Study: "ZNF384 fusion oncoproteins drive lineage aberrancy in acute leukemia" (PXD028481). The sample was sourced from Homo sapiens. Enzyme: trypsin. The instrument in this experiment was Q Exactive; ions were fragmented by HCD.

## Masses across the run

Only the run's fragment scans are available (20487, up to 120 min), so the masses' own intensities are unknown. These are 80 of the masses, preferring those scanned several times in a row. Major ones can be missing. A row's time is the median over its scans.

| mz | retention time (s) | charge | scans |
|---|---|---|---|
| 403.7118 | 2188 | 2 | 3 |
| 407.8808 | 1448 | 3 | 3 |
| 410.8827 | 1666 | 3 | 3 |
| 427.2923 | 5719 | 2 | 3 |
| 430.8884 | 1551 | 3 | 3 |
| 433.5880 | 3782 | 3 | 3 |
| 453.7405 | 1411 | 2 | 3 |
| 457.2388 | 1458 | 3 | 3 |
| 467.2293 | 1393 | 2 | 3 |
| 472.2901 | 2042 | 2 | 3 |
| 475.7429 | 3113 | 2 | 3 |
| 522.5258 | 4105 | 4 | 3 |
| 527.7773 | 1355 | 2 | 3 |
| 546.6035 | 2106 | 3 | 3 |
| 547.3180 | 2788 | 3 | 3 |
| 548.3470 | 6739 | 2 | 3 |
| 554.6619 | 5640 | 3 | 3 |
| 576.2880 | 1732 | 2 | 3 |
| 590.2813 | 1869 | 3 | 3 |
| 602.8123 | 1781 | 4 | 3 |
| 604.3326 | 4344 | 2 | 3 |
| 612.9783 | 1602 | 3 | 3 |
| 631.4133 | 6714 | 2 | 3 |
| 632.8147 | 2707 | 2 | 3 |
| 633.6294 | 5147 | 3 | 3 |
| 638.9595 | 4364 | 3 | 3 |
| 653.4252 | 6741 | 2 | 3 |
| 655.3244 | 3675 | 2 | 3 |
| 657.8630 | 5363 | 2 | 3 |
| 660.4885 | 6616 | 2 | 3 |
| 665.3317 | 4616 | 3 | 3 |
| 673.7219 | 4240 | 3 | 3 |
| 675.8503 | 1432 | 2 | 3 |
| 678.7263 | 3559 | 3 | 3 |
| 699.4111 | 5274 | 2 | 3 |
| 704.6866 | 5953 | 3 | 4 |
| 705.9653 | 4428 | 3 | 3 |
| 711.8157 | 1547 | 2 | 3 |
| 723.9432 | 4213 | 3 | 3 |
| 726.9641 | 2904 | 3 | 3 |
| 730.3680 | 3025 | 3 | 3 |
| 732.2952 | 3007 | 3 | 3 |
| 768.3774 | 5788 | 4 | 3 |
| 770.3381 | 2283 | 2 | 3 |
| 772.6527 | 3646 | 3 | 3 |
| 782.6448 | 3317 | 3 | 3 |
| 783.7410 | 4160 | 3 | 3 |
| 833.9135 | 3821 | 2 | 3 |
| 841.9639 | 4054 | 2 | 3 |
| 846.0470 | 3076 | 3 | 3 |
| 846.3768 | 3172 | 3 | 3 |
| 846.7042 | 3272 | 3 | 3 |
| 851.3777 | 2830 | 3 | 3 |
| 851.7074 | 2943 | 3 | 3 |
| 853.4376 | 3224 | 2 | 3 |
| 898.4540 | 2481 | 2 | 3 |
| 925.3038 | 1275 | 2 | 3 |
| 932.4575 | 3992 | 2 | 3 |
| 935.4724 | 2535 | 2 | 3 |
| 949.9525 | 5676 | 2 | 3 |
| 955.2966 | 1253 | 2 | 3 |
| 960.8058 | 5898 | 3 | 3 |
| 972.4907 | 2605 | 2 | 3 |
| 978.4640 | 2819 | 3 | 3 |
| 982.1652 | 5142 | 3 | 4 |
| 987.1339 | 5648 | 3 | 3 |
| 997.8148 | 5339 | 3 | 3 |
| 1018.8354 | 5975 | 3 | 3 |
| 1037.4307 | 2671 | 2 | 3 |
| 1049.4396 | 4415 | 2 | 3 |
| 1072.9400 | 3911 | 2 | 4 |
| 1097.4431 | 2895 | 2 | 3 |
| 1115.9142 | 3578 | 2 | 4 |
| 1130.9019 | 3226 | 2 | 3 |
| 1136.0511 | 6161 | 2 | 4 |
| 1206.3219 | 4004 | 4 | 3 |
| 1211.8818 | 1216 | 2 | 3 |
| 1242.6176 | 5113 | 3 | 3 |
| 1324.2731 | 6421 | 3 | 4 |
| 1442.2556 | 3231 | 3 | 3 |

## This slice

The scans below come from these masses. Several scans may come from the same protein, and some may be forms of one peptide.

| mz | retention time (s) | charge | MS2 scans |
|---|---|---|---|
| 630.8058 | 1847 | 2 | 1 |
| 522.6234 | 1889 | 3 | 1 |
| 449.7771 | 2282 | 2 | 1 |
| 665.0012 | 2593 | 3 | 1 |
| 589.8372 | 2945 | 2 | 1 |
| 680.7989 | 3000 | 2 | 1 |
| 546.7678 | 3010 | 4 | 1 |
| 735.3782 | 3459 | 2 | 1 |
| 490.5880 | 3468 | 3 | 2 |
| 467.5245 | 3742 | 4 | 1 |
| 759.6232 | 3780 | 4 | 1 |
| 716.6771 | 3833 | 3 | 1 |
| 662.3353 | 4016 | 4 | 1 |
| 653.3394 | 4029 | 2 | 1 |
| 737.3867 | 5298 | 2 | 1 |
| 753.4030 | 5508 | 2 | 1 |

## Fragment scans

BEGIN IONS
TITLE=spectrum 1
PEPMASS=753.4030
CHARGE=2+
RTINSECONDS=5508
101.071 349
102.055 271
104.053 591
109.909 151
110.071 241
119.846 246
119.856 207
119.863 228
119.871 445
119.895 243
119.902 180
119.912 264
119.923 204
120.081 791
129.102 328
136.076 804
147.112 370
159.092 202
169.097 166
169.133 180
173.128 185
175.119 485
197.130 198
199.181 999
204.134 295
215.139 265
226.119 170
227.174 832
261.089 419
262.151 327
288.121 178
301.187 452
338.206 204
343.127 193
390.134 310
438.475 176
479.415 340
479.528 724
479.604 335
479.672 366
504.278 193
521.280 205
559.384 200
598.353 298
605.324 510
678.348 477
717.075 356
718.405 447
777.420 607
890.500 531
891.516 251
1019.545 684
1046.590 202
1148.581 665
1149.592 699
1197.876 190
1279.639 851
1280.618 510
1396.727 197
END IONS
Candidate peptides: {"LLMEELVNFIER": "almost certain, 99%"}
Fragment matches: immonium E (102.055); immonium M (104.053); immonium F (120.081); y1 (175.119); a2 (199.181); b2 (227.174); y5 (678.348); y6 (777.420); y7 (890.500); y8 (1019.545); y9 (1148.581); y9 isotope (1149.592); y10 (1279.639)

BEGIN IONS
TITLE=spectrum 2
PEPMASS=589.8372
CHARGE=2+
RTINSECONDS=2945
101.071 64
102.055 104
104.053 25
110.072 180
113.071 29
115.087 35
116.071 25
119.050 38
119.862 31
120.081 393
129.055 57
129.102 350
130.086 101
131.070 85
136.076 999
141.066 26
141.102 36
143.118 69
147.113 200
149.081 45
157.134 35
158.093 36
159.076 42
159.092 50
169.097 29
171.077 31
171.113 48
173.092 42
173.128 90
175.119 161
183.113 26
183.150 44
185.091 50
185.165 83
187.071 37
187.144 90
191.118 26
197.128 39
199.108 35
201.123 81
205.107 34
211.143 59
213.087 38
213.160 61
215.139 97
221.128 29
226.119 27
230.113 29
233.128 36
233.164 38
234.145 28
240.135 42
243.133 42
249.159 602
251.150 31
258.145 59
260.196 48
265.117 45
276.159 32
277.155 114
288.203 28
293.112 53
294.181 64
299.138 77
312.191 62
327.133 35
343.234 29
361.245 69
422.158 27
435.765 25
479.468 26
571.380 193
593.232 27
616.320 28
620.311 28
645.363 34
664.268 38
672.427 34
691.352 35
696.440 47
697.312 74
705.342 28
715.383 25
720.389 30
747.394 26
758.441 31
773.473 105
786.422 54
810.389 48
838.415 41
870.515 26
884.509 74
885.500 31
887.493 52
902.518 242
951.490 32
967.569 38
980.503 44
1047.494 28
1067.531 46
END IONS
Candidate peptides: {"YIETTPLTIK": "almost certain, 99%"}
Fragment matches: immonium E (102.055); y1-H2O (129.102); y1-NH3 (130.086); immonium Y (136.076); y1 (147.113); a2 (249.159); y2 (260.196); b2 (277.155); int TPL-H2O (294.181); int TPL (312.191); y3-H2O (343.234); y3 (361.245); y5 (571.380); y6 (672.427); b6 (705.342); y7 (773.473); y8-H2O (884.509); y8 (902.518)

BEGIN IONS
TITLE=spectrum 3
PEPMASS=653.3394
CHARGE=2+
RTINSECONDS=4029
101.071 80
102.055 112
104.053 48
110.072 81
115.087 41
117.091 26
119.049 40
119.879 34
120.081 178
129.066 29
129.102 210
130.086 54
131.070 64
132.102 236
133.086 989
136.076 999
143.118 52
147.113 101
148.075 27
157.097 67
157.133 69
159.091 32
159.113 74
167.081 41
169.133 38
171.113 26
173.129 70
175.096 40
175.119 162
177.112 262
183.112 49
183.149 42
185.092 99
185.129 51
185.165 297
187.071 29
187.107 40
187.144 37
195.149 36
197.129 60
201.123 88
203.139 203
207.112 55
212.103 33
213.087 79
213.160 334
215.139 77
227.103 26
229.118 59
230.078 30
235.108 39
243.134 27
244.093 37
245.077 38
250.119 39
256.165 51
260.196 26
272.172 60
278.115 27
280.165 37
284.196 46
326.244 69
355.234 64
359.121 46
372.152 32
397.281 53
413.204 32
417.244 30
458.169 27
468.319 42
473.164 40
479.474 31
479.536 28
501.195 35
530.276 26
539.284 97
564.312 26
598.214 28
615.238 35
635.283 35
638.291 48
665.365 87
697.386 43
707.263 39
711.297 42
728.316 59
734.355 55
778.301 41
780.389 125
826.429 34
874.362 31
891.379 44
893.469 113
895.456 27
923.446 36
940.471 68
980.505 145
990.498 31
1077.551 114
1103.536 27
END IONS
Candidate peptides: {"IDPSLDTFLER": "almost certain, 99%"}
Fragment matches: immonium E (102.055); immonium F (120.081); y1 (175.119); a2 (201.123); b2 (229.118); b4 (413.204); y3 (417.244); y9-H2O 2+ (530.276); y9 2+ (539.284); y4 (564.312); y5 (665.365); y6 (780.389); y7 (893.469); y8 (980.505); y9 (1077.551)

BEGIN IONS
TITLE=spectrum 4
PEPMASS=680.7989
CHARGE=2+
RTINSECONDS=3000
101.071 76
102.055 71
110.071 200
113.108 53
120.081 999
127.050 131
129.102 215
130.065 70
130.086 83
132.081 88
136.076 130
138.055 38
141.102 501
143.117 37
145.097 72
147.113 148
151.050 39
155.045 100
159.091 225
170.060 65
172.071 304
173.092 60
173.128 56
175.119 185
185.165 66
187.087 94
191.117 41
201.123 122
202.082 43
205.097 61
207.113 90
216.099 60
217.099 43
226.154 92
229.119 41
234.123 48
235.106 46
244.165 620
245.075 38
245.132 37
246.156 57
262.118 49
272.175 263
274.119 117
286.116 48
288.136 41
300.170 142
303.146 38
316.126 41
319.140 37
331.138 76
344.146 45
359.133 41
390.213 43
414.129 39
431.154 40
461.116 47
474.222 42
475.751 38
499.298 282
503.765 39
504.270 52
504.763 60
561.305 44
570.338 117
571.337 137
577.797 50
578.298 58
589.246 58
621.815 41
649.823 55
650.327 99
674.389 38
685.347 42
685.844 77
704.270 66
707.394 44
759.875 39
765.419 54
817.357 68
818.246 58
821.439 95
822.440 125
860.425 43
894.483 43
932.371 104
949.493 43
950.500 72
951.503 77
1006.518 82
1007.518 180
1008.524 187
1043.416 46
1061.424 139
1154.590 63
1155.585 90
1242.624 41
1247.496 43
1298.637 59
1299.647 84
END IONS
Candidate peptides: {"IWEDLDDDDPK": "almost certain, 99%"}
Fragment matches: immonium E (102.055); y1-H2O (129.102); y1-NH3 (130.086); y1 (147.113); immonium W (159.091); y2-H2O (226.154); y2 (244.165); a2 (272.175); b2 (300.170); int DLD (344.146); int WED (431.154); int DDDD (461.116); y4 (474.222); y5 (589.246); y6 (704.270); y7 (817.357); y9-H2O (1043.416); y9 (1061.424); y10 (1247.496)

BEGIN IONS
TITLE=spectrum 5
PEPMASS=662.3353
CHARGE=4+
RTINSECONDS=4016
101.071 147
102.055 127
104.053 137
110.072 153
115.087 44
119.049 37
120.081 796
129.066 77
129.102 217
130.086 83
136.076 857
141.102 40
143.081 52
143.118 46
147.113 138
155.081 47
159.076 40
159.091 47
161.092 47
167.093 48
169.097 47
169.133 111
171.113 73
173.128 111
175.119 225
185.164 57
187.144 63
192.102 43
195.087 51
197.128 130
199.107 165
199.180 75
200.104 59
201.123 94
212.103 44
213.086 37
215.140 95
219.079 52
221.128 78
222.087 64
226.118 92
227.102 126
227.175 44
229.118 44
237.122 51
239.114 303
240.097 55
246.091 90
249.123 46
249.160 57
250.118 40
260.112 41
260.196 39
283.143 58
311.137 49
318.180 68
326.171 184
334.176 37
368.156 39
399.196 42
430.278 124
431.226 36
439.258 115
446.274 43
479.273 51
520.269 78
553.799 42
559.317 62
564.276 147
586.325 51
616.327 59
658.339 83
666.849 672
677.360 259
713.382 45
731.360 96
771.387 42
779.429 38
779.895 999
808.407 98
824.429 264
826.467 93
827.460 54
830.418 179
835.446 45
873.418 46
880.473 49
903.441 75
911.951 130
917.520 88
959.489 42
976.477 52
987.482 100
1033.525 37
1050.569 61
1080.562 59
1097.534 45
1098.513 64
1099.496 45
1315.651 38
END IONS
Candidate peptides: {"THPVEIFYTPEPERDYLEAAIR": "almost certain, 99%"}
Fragment matches: immonium E (102.055); immonium H (110.072); int AA-CO (115.087); immonium F (120.081); immonium Y (136.076); int AA (143.081); int PV-CO (169.133); int TP-CO (171.113); y1 (175.119); int PV (197.128); int TP (199.107); int VE-CO (201.123); int PE (227.102); int VE (229.118); b2 (239.114); int FY-CO (283.143); int FY (311.137); int PVE (326.171); y4 (430.278); int PVEI (439.258); y13 3+ (520.269); y9 2+ (553.799); y5 (559.317); b5 (564.276); int PVEIF (586.325); y11-NH3 2+ (658.339); y11 2+ (666.849); b6 (677.360); y13-NH3 2+ (771.387); y13 2+ (779.895); b7 (824.429); y14 2+ (830.418); y15-NH3 2+ (903.441); y15 2+ (911.951); y16-H2O 2+ (976.477); y18-H2O 2+ (1097.534); y11-NH3 (1315.651)

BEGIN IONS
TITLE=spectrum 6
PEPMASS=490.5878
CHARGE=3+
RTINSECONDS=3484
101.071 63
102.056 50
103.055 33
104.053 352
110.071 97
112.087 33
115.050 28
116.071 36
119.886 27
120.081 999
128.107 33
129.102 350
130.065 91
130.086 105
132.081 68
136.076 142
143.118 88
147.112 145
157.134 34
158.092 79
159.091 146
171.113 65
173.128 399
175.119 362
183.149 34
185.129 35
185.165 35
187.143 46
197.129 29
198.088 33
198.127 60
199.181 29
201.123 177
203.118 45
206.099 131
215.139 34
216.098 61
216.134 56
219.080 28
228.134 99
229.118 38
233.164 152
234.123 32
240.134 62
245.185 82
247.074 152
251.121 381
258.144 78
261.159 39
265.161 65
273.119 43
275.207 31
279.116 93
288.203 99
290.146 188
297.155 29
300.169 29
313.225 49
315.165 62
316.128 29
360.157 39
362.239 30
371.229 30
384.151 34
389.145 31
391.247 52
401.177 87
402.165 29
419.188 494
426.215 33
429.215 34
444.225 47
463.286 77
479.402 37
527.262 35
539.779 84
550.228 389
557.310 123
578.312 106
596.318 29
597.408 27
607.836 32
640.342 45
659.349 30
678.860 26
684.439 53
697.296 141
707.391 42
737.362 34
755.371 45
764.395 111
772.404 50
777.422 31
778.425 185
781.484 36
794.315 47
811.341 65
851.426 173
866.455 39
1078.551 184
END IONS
Candidate peptides: {"MFIGGLSWDTSKK": "almost certain, 99%"}
Fragment matches: immonium M (104.053); immonium F (120.081); y1-H2O (129.102); y1-NH3 (130.086); y1 (147.112); immonium W (159.091); int IGG (228.134); a2 (251.121); y2 (275.207); b2 (279.116); int GGLS (315.165); y3 (362.239); int SWD (389.145); y7 2+ (426.215); y4 (463.286); y10 2+ (539.779); y5 (578.312); y11 2+ (596.318); y6 (764.395); y7 (851.426); y10 (1078.551)
Probably co-isolated: KEWLTNFMEDR/3 at m/z 490.24, with y1 (175.119); b2 (258.144); y2 (290.146); y3 (419.188); b3 (444.225); y4 (550.228); b4 (557.310); y5 (697.296); y6 (811.341)

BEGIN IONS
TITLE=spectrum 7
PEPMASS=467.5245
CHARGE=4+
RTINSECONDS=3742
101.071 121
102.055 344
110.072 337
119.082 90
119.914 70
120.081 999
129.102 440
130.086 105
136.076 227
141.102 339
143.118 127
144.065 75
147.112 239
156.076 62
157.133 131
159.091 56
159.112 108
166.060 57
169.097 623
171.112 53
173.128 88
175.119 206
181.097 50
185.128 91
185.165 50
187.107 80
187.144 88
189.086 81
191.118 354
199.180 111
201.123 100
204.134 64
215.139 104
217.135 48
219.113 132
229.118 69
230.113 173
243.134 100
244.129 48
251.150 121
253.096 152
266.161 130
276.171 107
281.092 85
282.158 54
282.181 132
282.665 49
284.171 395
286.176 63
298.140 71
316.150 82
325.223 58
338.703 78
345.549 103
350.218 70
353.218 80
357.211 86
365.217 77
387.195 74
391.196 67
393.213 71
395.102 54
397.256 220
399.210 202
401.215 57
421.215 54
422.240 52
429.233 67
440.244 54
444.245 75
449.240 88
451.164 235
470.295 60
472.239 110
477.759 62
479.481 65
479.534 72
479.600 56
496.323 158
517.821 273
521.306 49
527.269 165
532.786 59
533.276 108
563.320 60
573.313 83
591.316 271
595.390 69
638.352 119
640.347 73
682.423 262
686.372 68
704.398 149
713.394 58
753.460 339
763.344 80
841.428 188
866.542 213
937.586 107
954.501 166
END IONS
Candidate peptides: {"FKDSLLEPALASVVIHK": "almost certain, 99%"}
Fragment matches: immonium E (102.055); immonium H (110.072); immonium F (120.081); y1-H2O (129.102); y1-NH3 (130.086); y1 (147.112); y2-H2O (266.161); b2 (276.171); int PAL (282.181); y2 (284.171); int SVV (286.176); int EPA (298.140); int DSL (316.150); y10 3+ (345.549); int VIH (350.218); int PALA (353.218); int ASVV (357.211); b3 (391.196); y3 (397.256); int DSLL (429.233); int KDSL (444.245); y4 (496.323); y10 2+ (517.821); a5 (563.320); b5 (591.316); y5 (595.390); y6 (682.423); b13 2+ (686.372); b6 (704.398); y7 (753.460); y8 (866.542); y9 (937.586)

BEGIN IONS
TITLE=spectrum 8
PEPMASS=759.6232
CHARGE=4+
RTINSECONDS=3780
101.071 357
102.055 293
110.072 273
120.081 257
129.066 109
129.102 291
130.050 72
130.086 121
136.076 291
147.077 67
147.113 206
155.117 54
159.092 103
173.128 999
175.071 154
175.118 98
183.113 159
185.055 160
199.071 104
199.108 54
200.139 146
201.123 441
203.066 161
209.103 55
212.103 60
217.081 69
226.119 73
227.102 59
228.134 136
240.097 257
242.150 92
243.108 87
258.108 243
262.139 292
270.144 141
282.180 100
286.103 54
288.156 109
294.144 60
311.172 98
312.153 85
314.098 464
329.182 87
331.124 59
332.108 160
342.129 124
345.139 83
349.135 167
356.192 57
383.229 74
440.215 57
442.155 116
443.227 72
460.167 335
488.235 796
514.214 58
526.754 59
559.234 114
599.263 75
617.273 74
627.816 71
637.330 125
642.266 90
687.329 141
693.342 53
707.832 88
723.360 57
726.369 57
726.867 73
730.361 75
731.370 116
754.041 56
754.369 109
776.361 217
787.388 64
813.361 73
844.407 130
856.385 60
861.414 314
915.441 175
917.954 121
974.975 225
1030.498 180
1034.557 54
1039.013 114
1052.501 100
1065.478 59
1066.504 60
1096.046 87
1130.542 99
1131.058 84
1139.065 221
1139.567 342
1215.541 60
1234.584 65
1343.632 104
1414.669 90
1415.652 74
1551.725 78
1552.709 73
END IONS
Candidate peptides: {"DSEQVTVSLQNLGIHAGAYHANLEPEDK": "almost certain, 99%"}
Fragment matches: immonium Q (101.071); immonium E (102.055); immonium H (110.072); int AG (129.066); y1-H2O (129.102); y1-NH3 (130.086); immonium Y (136.076); y1 (147.113); int VT-CO (173.128); a2 (175.071); int VT-H2O (183.113); b2-H2O (185.055); int SE-H2O (199.071); int EP-CO (199.108); int QV-CO (200.139); int VT (201.123); b2 (203.066); int HA (209.103); int SE (217.081); int EP (227.102); int QV (228.134); int EQ-H2O (240.097); int LQ (242.150); int QN (243.108); int EQ (258.108); y2 (262.139); int TVS-H2O (270.144); int TVS (288.156); int QVT-H2O (311.172); b3-H2O (314.098); int QVT (329.182); b3 (332.108); int PED (342.129); int SEQ (345.139); int LQN (356.192); b4-H2O (442.155); int SLQN (443.227); b4 (460.167); y4 (488.235); y9 2+ (526.754); b5 (559.234); y5-H2O (599.263); y5 (617.273); b6-H2O (642.266); y13 2+ (707.832); y6 (730.361); y14 2+ (776.361); y7 (844.407); y16 2+ (861.414); y8 (915.441); y17 2+ (917.954); y18 2+ (974.975); y19-NH3 2+ (1030.498); y19 2+ (1039.013); y9 (1052.501); y21-NH3 2+ (1130.542); y21 2+ (1139.065); y21 2+ isotope (1139.567); y12 (1343.632); y13 (1414.669); y14 (1551.725)

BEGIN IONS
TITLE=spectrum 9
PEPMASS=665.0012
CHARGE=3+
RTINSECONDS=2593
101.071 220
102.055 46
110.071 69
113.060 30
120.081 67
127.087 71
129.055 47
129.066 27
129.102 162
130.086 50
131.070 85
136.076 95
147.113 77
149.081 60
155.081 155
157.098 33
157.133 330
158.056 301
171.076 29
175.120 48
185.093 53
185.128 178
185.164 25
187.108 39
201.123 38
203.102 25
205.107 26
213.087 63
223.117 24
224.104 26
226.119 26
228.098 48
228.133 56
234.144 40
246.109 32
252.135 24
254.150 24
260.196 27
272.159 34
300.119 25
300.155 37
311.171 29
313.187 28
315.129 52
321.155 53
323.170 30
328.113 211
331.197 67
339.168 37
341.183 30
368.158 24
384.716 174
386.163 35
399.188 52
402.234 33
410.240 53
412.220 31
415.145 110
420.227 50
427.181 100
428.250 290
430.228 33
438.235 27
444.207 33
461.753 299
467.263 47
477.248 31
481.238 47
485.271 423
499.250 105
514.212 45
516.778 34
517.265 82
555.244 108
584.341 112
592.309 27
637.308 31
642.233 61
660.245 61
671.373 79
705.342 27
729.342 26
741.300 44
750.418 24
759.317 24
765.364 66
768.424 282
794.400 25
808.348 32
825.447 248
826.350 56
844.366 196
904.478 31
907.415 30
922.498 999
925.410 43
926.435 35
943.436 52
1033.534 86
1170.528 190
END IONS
Candidate peptides: {"ALSGTSPDDVQPGPSVGPPSK": "almost certain, 99%"}
Fragment matches: immonium Q (101.071); int PG-CO (127.087); y1-H2O (129.102); y1-NH3 (130.086); y1 (147.113); int PG (155.081); y3-H2O 2+ (157.098); a2 (157.133); int SP (185.093); b2 (185.128); int SV (187.108); int LS (201.123); int PD (213.087); int QP (226.119); int SGT-H2O (228.098); int VQ (228.133); y2 (234.144); int SGT (246.109); int PGP (252.135); b3-H2O (254.150); b3 (272.159); int SPD (300.119); b4-H2O (311.171); y3-H2O (313.187); int PDD (328.113); y3 (331.197); int PGPS (339.168); int GPSV (341.183); y8 2+ (384.716); a5 (402.234); y4-H2O (410.240); b5-H2O (412.220); int SPDD (415.145); int PDDV (427.181); y4 (428.250); b5 (430.228); int PGPSV (438.235); y10 2+ (461.753); y5-H2O (467.263); y5 (485.271); b6-H2O (499.250); y11-H2O 2+ (516.778); b6 (517.265); int PDDVQ (555.244); y6 (584.341); y7 (671.373); b8 (729.342); y8-H2O (750.418); y8 (768.424); y9 (825.447); b9-H2O (826.350); b9 (844.366); y10 (922.498); b10 (943.436); y11-NH3 (1033.534)

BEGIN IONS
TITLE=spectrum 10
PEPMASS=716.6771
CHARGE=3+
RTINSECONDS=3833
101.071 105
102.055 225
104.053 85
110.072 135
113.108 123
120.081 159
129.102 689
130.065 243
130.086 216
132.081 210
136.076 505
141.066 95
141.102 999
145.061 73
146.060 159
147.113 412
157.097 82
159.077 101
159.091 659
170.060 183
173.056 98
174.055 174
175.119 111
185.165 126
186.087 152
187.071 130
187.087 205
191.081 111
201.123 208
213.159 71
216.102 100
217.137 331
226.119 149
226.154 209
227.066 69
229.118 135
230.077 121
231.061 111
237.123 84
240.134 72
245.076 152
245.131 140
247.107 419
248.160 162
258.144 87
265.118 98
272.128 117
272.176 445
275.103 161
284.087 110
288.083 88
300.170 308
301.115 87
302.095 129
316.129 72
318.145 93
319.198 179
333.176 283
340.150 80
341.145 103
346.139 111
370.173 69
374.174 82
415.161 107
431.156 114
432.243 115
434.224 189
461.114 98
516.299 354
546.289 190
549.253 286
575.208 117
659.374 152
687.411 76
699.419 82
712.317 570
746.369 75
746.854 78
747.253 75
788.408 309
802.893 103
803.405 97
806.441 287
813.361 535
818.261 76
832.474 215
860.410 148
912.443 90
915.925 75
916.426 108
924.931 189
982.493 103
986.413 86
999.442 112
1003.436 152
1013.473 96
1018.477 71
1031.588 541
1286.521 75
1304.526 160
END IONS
Relative to scan 4, this peptide measures about 787.43 Da heavier. Recurring here: scan 4's b2 and y1. Moved by the same mass: that scan's y2 to 1031.588 (y9 here).
Candidate peptides: {"IWEDLDDDDPKFINVGEK": "almost certain, 99%"}
Fragment matches: immonium E (102.055); immonium F (120.081); y1-H2O (129.102); y1-NH3 (130.086); y1 (147.113); immonium W (159.091); y2-H2O (258.144); a2 (272.176); b2 (300.170); y3 (333.176); int WED (431.156); y4 (432.243); int DDDD (461.114); y9 2+ (516.299); y5 (546.289); y6 (659.374); int PKFINV (699.419); y14 2+ (802.893); y7 (806.441); y15 2+ (860.410); y16-H2O 2+ (915.925); y16-NH3 2+ (916.426); y16 2+ (924.931); y9 (1031.588)

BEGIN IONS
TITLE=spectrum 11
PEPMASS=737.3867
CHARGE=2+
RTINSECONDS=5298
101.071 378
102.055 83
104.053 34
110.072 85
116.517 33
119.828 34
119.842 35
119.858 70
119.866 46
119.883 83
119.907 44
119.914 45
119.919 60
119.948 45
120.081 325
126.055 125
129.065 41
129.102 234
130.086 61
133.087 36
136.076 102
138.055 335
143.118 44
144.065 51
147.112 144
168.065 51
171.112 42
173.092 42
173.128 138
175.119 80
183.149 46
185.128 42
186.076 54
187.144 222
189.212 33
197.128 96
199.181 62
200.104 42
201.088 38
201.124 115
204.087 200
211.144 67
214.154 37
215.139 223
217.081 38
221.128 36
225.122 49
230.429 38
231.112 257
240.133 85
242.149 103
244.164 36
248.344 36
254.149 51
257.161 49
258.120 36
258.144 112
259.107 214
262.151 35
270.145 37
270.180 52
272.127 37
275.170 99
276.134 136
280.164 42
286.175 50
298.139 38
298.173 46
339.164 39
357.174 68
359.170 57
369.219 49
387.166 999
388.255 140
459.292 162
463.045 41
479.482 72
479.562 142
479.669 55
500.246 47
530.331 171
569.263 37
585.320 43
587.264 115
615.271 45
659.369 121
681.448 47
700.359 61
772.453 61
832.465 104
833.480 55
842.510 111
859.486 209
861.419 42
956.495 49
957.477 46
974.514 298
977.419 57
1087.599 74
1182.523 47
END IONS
Candidate peptides: {"(pyro)-QFQLDSLEAALQK": "almost certain, 99%"}
Fragment matches: immonium Q (101.071); immonium E (102.055); immonium F (120.081); y1-H2O (129.102); y1-NH3 (130.086); y1 (147.112); a2 (231.112); y2-H2O (257.161); y2-NH3 (258.144); b2 (259.107); y2 (275.170); int QLD (357.174); a3 (359.170); b3 (387.166); y3 (388.255); y4 (459.292); b4 (500.246); y5 (530.331); b5 (615.271); y6 (659.369); y7 (772.453); y8 (859.486); y9-H2O (956.495); y9 (974.514); y10 (1087.599)

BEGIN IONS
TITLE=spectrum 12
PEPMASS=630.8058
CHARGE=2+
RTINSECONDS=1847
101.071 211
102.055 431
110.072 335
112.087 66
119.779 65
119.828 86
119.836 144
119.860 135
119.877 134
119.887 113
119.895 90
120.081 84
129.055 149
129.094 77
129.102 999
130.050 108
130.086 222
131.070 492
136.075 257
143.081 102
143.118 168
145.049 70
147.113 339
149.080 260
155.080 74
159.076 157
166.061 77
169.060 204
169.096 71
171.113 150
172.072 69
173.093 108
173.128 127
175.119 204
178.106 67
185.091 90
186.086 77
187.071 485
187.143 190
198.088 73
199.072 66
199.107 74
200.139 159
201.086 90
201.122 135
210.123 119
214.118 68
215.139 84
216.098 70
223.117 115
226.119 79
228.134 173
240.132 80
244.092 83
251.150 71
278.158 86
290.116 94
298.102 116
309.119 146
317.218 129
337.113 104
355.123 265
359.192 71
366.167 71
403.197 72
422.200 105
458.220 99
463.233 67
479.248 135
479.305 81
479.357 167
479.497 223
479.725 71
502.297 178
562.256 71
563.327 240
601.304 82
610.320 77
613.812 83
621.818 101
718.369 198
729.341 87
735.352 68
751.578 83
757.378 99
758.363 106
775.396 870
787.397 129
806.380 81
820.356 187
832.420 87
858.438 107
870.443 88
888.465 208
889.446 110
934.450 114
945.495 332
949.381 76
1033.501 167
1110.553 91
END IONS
Candidate peptides: {"EGEGLGSEGQGIK": "almost certain, 99%"}
Fragment matches: immonium Q (101.071); a1 (102.055); y1-H2O (129.102); y1-NH3 (130.086); y1 (147.113); a2 (159.076); b2-H2O (169.060); b2 (187.071); int GLG (228.134); int GEG (244.092); b3-H2O (298.102); y3 (317.218); b4-H2O (355.123); y5 (502.297); y7 (718.369); y8-H2O (757.378); y8-NH3 (758.363); y8 (775.396); y9 (888.465); y10 (945.495)

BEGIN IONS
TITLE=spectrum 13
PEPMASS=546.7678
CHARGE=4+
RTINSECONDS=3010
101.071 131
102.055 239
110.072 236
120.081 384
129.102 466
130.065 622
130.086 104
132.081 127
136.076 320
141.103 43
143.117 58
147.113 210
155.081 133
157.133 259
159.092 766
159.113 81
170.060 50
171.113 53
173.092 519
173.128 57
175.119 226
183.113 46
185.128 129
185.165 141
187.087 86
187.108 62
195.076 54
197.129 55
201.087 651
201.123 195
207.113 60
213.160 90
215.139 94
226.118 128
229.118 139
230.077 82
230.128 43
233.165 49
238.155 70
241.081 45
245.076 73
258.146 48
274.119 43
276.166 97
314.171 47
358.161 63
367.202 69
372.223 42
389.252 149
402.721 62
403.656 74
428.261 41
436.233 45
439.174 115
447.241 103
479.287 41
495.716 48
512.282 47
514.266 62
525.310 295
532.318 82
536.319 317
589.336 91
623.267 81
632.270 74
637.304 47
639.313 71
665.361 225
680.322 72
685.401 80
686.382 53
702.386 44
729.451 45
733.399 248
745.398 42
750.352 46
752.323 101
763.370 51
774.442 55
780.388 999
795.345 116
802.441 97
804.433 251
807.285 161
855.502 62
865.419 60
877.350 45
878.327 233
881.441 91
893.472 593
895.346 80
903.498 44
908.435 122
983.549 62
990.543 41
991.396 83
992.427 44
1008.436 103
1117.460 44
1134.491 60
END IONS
Candidate peptides: {"QEQAHDDAIWSVAWGTNKK": "almost certain, 99%"}
Fragment matches: a1 (101.071); immonium E (102.055); immonium H (110.072); y1-H2O (129.102); y1-NH3 (130.086); y1 (147.113); immonium W (159.092); y5 3+ (183.113); b2-NH3 (241.081); int SVA (258.146); y6 2+ (367.202); y3-NH3 (372.223); y3 (389.252); y7 2+ (402.721); b7-H2O 2+ (403.656); b8-H2O 2+ (439.174); b9-H2O 2+ (495.716); b11-H2O 2+ (632.270); y6 (733.399); y7 (804.433); b7-NH3 (807.285); b8-H2O (877.350); b8-NH3 (878.327); b8 (895.346); y8 (903.498); y9 (990.543); b9-NH3 (991.396); b9 (1008.436)

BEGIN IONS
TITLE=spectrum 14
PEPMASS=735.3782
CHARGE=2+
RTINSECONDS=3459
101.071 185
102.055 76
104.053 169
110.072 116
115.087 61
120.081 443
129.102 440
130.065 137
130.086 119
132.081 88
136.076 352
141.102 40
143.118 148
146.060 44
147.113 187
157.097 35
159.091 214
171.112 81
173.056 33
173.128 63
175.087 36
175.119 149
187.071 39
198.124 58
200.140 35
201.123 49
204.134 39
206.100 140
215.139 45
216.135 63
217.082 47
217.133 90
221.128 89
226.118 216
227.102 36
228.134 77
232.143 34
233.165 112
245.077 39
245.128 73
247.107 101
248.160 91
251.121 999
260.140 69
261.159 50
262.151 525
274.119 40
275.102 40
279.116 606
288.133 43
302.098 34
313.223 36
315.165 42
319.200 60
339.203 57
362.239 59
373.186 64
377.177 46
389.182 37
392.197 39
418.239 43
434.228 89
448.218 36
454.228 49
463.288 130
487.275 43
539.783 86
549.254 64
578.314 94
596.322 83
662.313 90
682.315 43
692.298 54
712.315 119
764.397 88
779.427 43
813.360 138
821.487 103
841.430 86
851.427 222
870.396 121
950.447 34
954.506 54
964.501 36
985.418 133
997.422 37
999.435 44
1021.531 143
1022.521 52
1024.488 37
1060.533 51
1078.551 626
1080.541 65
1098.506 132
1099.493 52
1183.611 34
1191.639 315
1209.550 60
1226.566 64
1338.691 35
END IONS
Same neutral mass as scan 6, in a different charge state and at about the same time. The peaks in common include scan 6's y3, y4, y5, y6, y7, y10, y10 2+ and y11 2+.
Candidate peptides: {"MFIGGLSWDTSKK": "almost certain, 99%"}
Fragment matches: immonium M (104.053); immonium F (120.081); y1-H2O (129.102); y1-NH3 (130.086); int IG-CO (143.118); y1 (147.113); immonium W (159.091); int IG (171.112); int LS-CO (173.128); int SK-H2O (198.124); int LS (201.123); int SK (216.135); int DT (217.082); int IGG (228.134); int FI-CO (233.165); a2 (251.121); int FI (261.159); int SW (274.119); b2 (279.116); int GGLS (315.165); y3 (362.239); b3 (392.197); y4 (463.288); y10 2+ (539.783); y5 (578.314); y11 2+ (596.322); y6 (764.397); y7 (851.427); y8 (964.501); y9 (1021.531); y10-H2O (1060.533); y10 (1078.551); y11 (1191.639)

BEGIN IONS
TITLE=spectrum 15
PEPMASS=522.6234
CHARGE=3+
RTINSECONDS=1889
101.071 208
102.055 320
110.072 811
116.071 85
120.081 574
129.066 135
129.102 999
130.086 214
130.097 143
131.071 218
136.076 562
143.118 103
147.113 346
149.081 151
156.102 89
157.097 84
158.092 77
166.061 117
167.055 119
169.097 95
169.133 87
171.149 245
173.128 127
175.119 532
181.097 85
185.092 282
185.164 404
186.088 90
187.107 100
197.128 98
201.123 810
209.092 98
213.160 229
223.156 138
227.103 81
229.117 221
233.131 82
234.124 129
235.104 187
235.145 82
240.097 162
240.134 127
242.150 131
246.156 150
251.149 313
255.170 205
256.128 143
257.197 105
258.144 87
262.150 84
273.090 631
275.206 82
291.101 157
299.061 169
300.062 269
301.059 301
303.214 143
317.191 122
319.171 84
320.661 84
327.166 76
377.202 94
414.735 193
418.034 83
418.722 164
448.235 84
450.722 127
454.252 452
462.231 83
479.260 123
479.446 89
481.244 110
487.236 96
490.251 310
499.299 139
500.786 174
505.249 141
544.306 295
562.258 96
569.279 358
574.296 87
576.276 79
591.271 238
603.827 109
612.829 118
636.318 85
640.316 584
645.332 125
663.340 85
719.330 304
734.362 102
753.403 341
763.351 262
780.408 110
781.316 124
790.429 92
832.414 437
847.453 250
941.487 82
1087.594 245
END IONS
Candidate peptides: {"DLLHPSLEEEKKK": "almost certain, 99%"}
Fragment matches: immonium E (102.055); immonium H (110.072); y1-H2O (129.102); y1-NH3 (130.086); y1 (147.113); a2 (201.123); b2 (229.117); b4 2+ (240.134); y2-H2O (257.197); y2 (275.206); b4 (479.260); y9 2+ (544.306); y10-H2O 2+ (603.827); y10 2+ (612.829); b6-H2O (645.332); b6 (663.340); y6 (790.429); y9 (1087.594)
Probably co-isolated: VLLQEEGTR/2 at m/z 522.79, with y1 (175.119); b2 (213.160); y4 (462.231); y5 (591.271); y6 (719.330); y7 (832.414)

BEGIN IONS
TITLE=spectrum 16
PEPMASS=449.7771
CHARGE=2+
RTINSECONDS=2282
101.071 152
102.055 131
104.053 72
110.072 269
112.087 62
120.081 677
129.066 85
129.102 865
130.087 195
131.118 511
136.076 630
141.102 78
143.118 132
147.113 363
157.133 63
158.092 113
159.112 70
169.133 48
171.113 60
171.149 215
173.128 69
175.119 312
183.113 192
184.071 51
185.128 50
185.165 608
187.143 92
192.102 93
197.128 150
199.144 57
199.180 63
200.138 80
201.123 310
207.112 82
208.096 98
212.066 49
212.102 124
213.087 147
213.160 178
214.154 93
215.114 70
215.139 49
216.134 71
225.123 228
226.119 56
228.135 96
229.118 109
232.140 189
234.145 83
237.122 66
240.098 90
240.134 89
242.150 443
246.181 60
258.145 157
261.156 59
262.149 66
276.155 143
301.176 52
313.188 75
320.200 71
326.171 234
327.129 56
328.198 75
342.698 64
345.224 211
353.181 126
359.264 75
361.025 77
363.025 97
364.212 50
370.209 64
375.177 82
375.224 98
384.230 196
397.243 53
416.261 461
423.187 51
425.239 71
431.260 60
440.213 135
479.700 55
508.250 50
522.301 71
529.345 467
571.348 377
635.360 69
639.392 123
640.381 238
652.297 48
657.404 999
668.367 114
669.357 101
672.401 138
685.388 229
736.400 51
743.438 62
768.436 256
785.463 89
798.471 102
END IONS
Candidate peptides: {"LQQLALGR": "almost certain, 99%"}
Fragment matches: immonium Q (101.071); immonium R-NH3 (112.087); y1-NH3 (158.092); y1 (175.119); a2 (214.154); y2-NH3 (215.114); b2-NH3 (225.123); y2 (232.140); b2 (242.150); int QLA (313.188); y3-NH3 (328.198); y3 (345.224); b3-NH3 (353.181); b3 (370.209); y4 (416.261); y5 (529.345); y6-NH3 (640.381); y6 (657.404); y7-NH3 (768.436); y7 (785.463)

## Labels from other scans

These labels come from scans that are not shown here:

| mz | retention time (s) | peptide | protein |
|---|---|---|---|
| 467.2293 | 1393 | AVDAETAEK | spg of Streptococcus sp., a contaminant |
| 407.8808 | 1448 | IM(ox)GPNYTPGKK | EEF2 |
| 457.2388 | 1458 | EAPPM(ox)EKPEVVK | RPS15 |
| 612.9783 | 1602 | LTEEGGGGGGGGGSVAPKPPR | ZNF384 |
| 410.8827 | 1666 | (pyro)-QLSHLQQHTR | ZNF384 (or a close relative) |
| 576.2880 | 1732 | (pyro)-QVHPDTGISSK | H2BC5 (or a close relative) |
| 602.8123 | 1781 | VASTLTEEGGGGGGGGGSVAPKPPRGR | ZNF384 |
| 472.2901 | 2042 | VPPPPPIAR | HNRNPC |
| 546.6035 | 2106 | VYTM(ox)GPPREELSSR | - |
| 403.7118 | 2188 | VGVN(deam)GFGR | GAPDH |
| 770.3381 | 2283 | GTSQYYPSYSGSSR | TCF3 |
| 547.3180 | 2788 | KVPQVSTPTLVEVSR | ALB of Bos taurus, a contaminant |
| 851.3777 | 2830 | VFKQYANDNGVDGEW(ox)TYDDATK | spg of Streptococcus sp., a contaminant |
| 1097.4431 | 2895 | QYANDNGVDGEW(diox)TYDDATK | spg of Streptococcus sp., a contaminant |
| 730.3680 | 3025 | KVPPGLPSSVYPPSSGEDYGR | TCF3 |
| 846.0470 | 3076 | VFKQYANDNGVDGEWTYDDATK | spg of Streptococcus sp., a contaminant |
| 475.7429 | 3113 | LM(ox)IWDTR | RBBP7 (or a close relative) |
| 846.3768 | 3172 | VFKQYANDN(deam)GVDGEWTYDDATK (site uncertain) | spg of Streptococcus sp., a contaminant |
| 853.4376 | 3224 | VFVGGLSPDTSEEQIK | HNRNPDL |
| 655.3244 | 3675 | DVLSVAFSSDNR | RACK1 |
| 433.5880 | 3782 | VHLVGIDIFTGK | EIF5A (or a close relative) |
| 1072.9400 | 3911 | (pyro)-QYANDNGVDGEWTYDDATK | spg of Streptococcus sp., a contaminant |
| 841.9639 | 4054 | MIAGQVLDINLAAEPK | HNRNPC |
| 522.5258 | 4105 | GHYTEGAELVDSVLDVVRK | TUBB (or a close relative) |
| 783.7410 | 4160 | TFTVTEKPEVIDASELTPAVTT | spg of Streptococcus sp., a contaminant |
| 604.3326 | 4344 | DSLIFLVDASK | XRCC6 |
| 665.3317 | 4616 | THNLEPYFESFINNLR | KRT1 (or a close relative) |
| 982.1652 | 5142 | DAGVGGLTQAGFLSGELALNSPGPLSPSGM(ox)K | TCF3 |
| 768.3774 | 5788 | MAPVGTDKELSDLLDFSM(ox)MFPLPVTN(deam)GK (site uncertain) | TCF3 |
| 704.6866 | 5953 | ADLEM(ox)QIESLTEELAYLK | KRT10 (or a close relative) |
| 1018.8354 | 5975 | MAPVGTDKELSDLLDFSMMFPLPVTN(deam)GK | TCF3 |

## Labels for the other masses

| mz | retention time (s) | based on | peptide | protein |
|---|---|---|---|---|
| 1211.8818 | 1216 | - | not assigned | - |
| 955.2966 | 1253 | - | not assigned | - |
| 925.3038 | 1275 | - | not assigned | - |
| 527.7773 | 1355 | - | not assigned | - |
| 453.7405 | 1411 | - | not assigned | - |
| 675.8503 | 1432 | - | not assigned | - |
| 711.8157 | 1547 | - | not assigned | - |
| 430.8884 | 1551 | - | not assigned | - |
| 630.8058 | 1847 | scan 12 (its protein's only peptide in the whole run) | EGEGLGSEGQGIK | SUGP1 (rests on one peptide) |
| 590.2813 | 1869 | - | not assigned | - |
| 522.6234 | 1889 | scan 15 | DLLHPSLEEEKKK | RPS27L |
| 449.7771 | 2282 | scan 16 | LQQLALGR | RBM15 |
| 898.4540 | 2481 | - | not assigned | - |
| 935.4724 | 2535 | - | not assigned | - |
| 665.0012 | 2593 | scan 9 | ALSGTSPDDVQPGPSVGPPSK | NOSIP |
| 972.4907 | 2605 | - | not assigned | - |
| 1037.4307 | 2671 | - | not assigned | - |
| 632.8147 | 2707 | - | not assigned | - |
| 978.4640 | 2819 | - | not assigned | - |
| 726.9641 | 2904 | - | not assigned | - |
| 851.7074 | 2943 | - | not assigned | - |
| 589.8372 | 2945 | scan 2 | YIETTPLTIK | ZNF638 |
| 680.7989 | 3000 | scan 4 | IWEDLDDDDPK | WDHD1 |
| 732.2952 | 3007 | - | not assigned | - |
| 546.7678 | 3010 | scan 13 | QEQAHDDAIWSVAWGTNKK | SKIC8 |
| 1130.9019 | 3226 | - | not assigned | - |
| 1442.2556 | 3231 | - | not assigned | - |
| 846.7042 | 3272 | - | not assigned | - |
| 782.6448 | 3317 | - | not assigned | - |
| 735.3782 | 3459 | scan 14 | MFIGGLSWDTSKK | HNRNPDL |
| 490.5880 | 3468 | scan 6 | MFIGGLSWDTSKK | HNRNPDL |
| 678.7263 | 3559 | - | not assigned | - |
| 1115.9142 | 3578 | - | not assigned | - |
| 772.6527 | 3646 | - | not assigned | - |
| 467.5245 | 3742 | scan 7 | FKDSLLEPALASVVIHK | FIGNL1 |
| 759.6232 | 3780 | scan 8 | DSEQVTVSLQNLGIHAGAYHANLEPEDK | RECQL |
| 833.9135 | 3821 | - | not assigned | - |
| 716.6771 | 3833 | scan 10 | IWEDLDDDDPKFINVGEK | WDHD1 |
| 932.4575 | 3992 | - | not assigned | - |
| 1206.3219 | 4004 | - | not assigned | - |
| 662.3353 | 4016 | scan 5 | THPVEIFYTPEPERDYLEAAIR | DHX15 |
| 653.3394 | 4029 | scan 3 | IDPSLDTFLER | RLF |
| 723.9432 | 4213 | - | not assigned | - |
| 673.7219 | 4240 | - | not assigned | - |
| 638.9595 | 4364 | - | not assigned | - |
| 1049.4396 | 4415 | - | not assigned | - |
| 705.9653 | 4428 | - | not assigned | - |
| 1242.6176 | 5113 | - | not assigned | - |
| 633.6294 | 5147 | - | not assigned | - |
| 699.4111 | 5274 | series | likely an ethoxylated polymer, one of a series with steps of C2H4O | - |
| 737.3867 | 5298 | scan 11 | (pyro)-QFQLDSLEAALQK | CENPF |
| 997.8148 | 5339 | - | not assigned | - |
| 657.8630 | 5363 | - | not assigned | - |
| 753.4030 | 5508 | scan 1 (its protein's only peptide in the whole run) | LLMEELVNFIER | INTS9 (rests on one peptide) |
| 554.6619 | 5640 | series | likely an ethoxylated polymer, one of a series with steps of C2H4O | - |
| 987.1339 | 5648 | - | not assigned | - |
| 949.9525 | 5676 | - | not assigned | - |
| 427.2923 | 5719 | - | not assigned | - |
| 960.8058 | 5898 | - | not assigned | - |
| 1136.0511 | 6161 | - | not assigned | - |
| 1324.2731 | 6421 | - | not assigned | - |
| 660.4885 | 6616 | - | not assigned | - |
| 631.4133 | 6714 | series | likely an ethoxylated polymer, one of a series with steps of C2H4O | - |
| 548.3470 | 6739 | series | likely an ethoxylated polymer, one of a series with steps of C2H4O | - |
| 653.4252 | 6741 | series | likely an ethoxylated polymer, one of a series with steps of C2H4O | - |

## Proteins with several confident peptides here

- Scans 4 and 10: 2 peptides of WD repeat and HMG-box DNA-binding protein 1 (WDHD1, O75717). These scans cover residues 39-56 of its 1129 residues.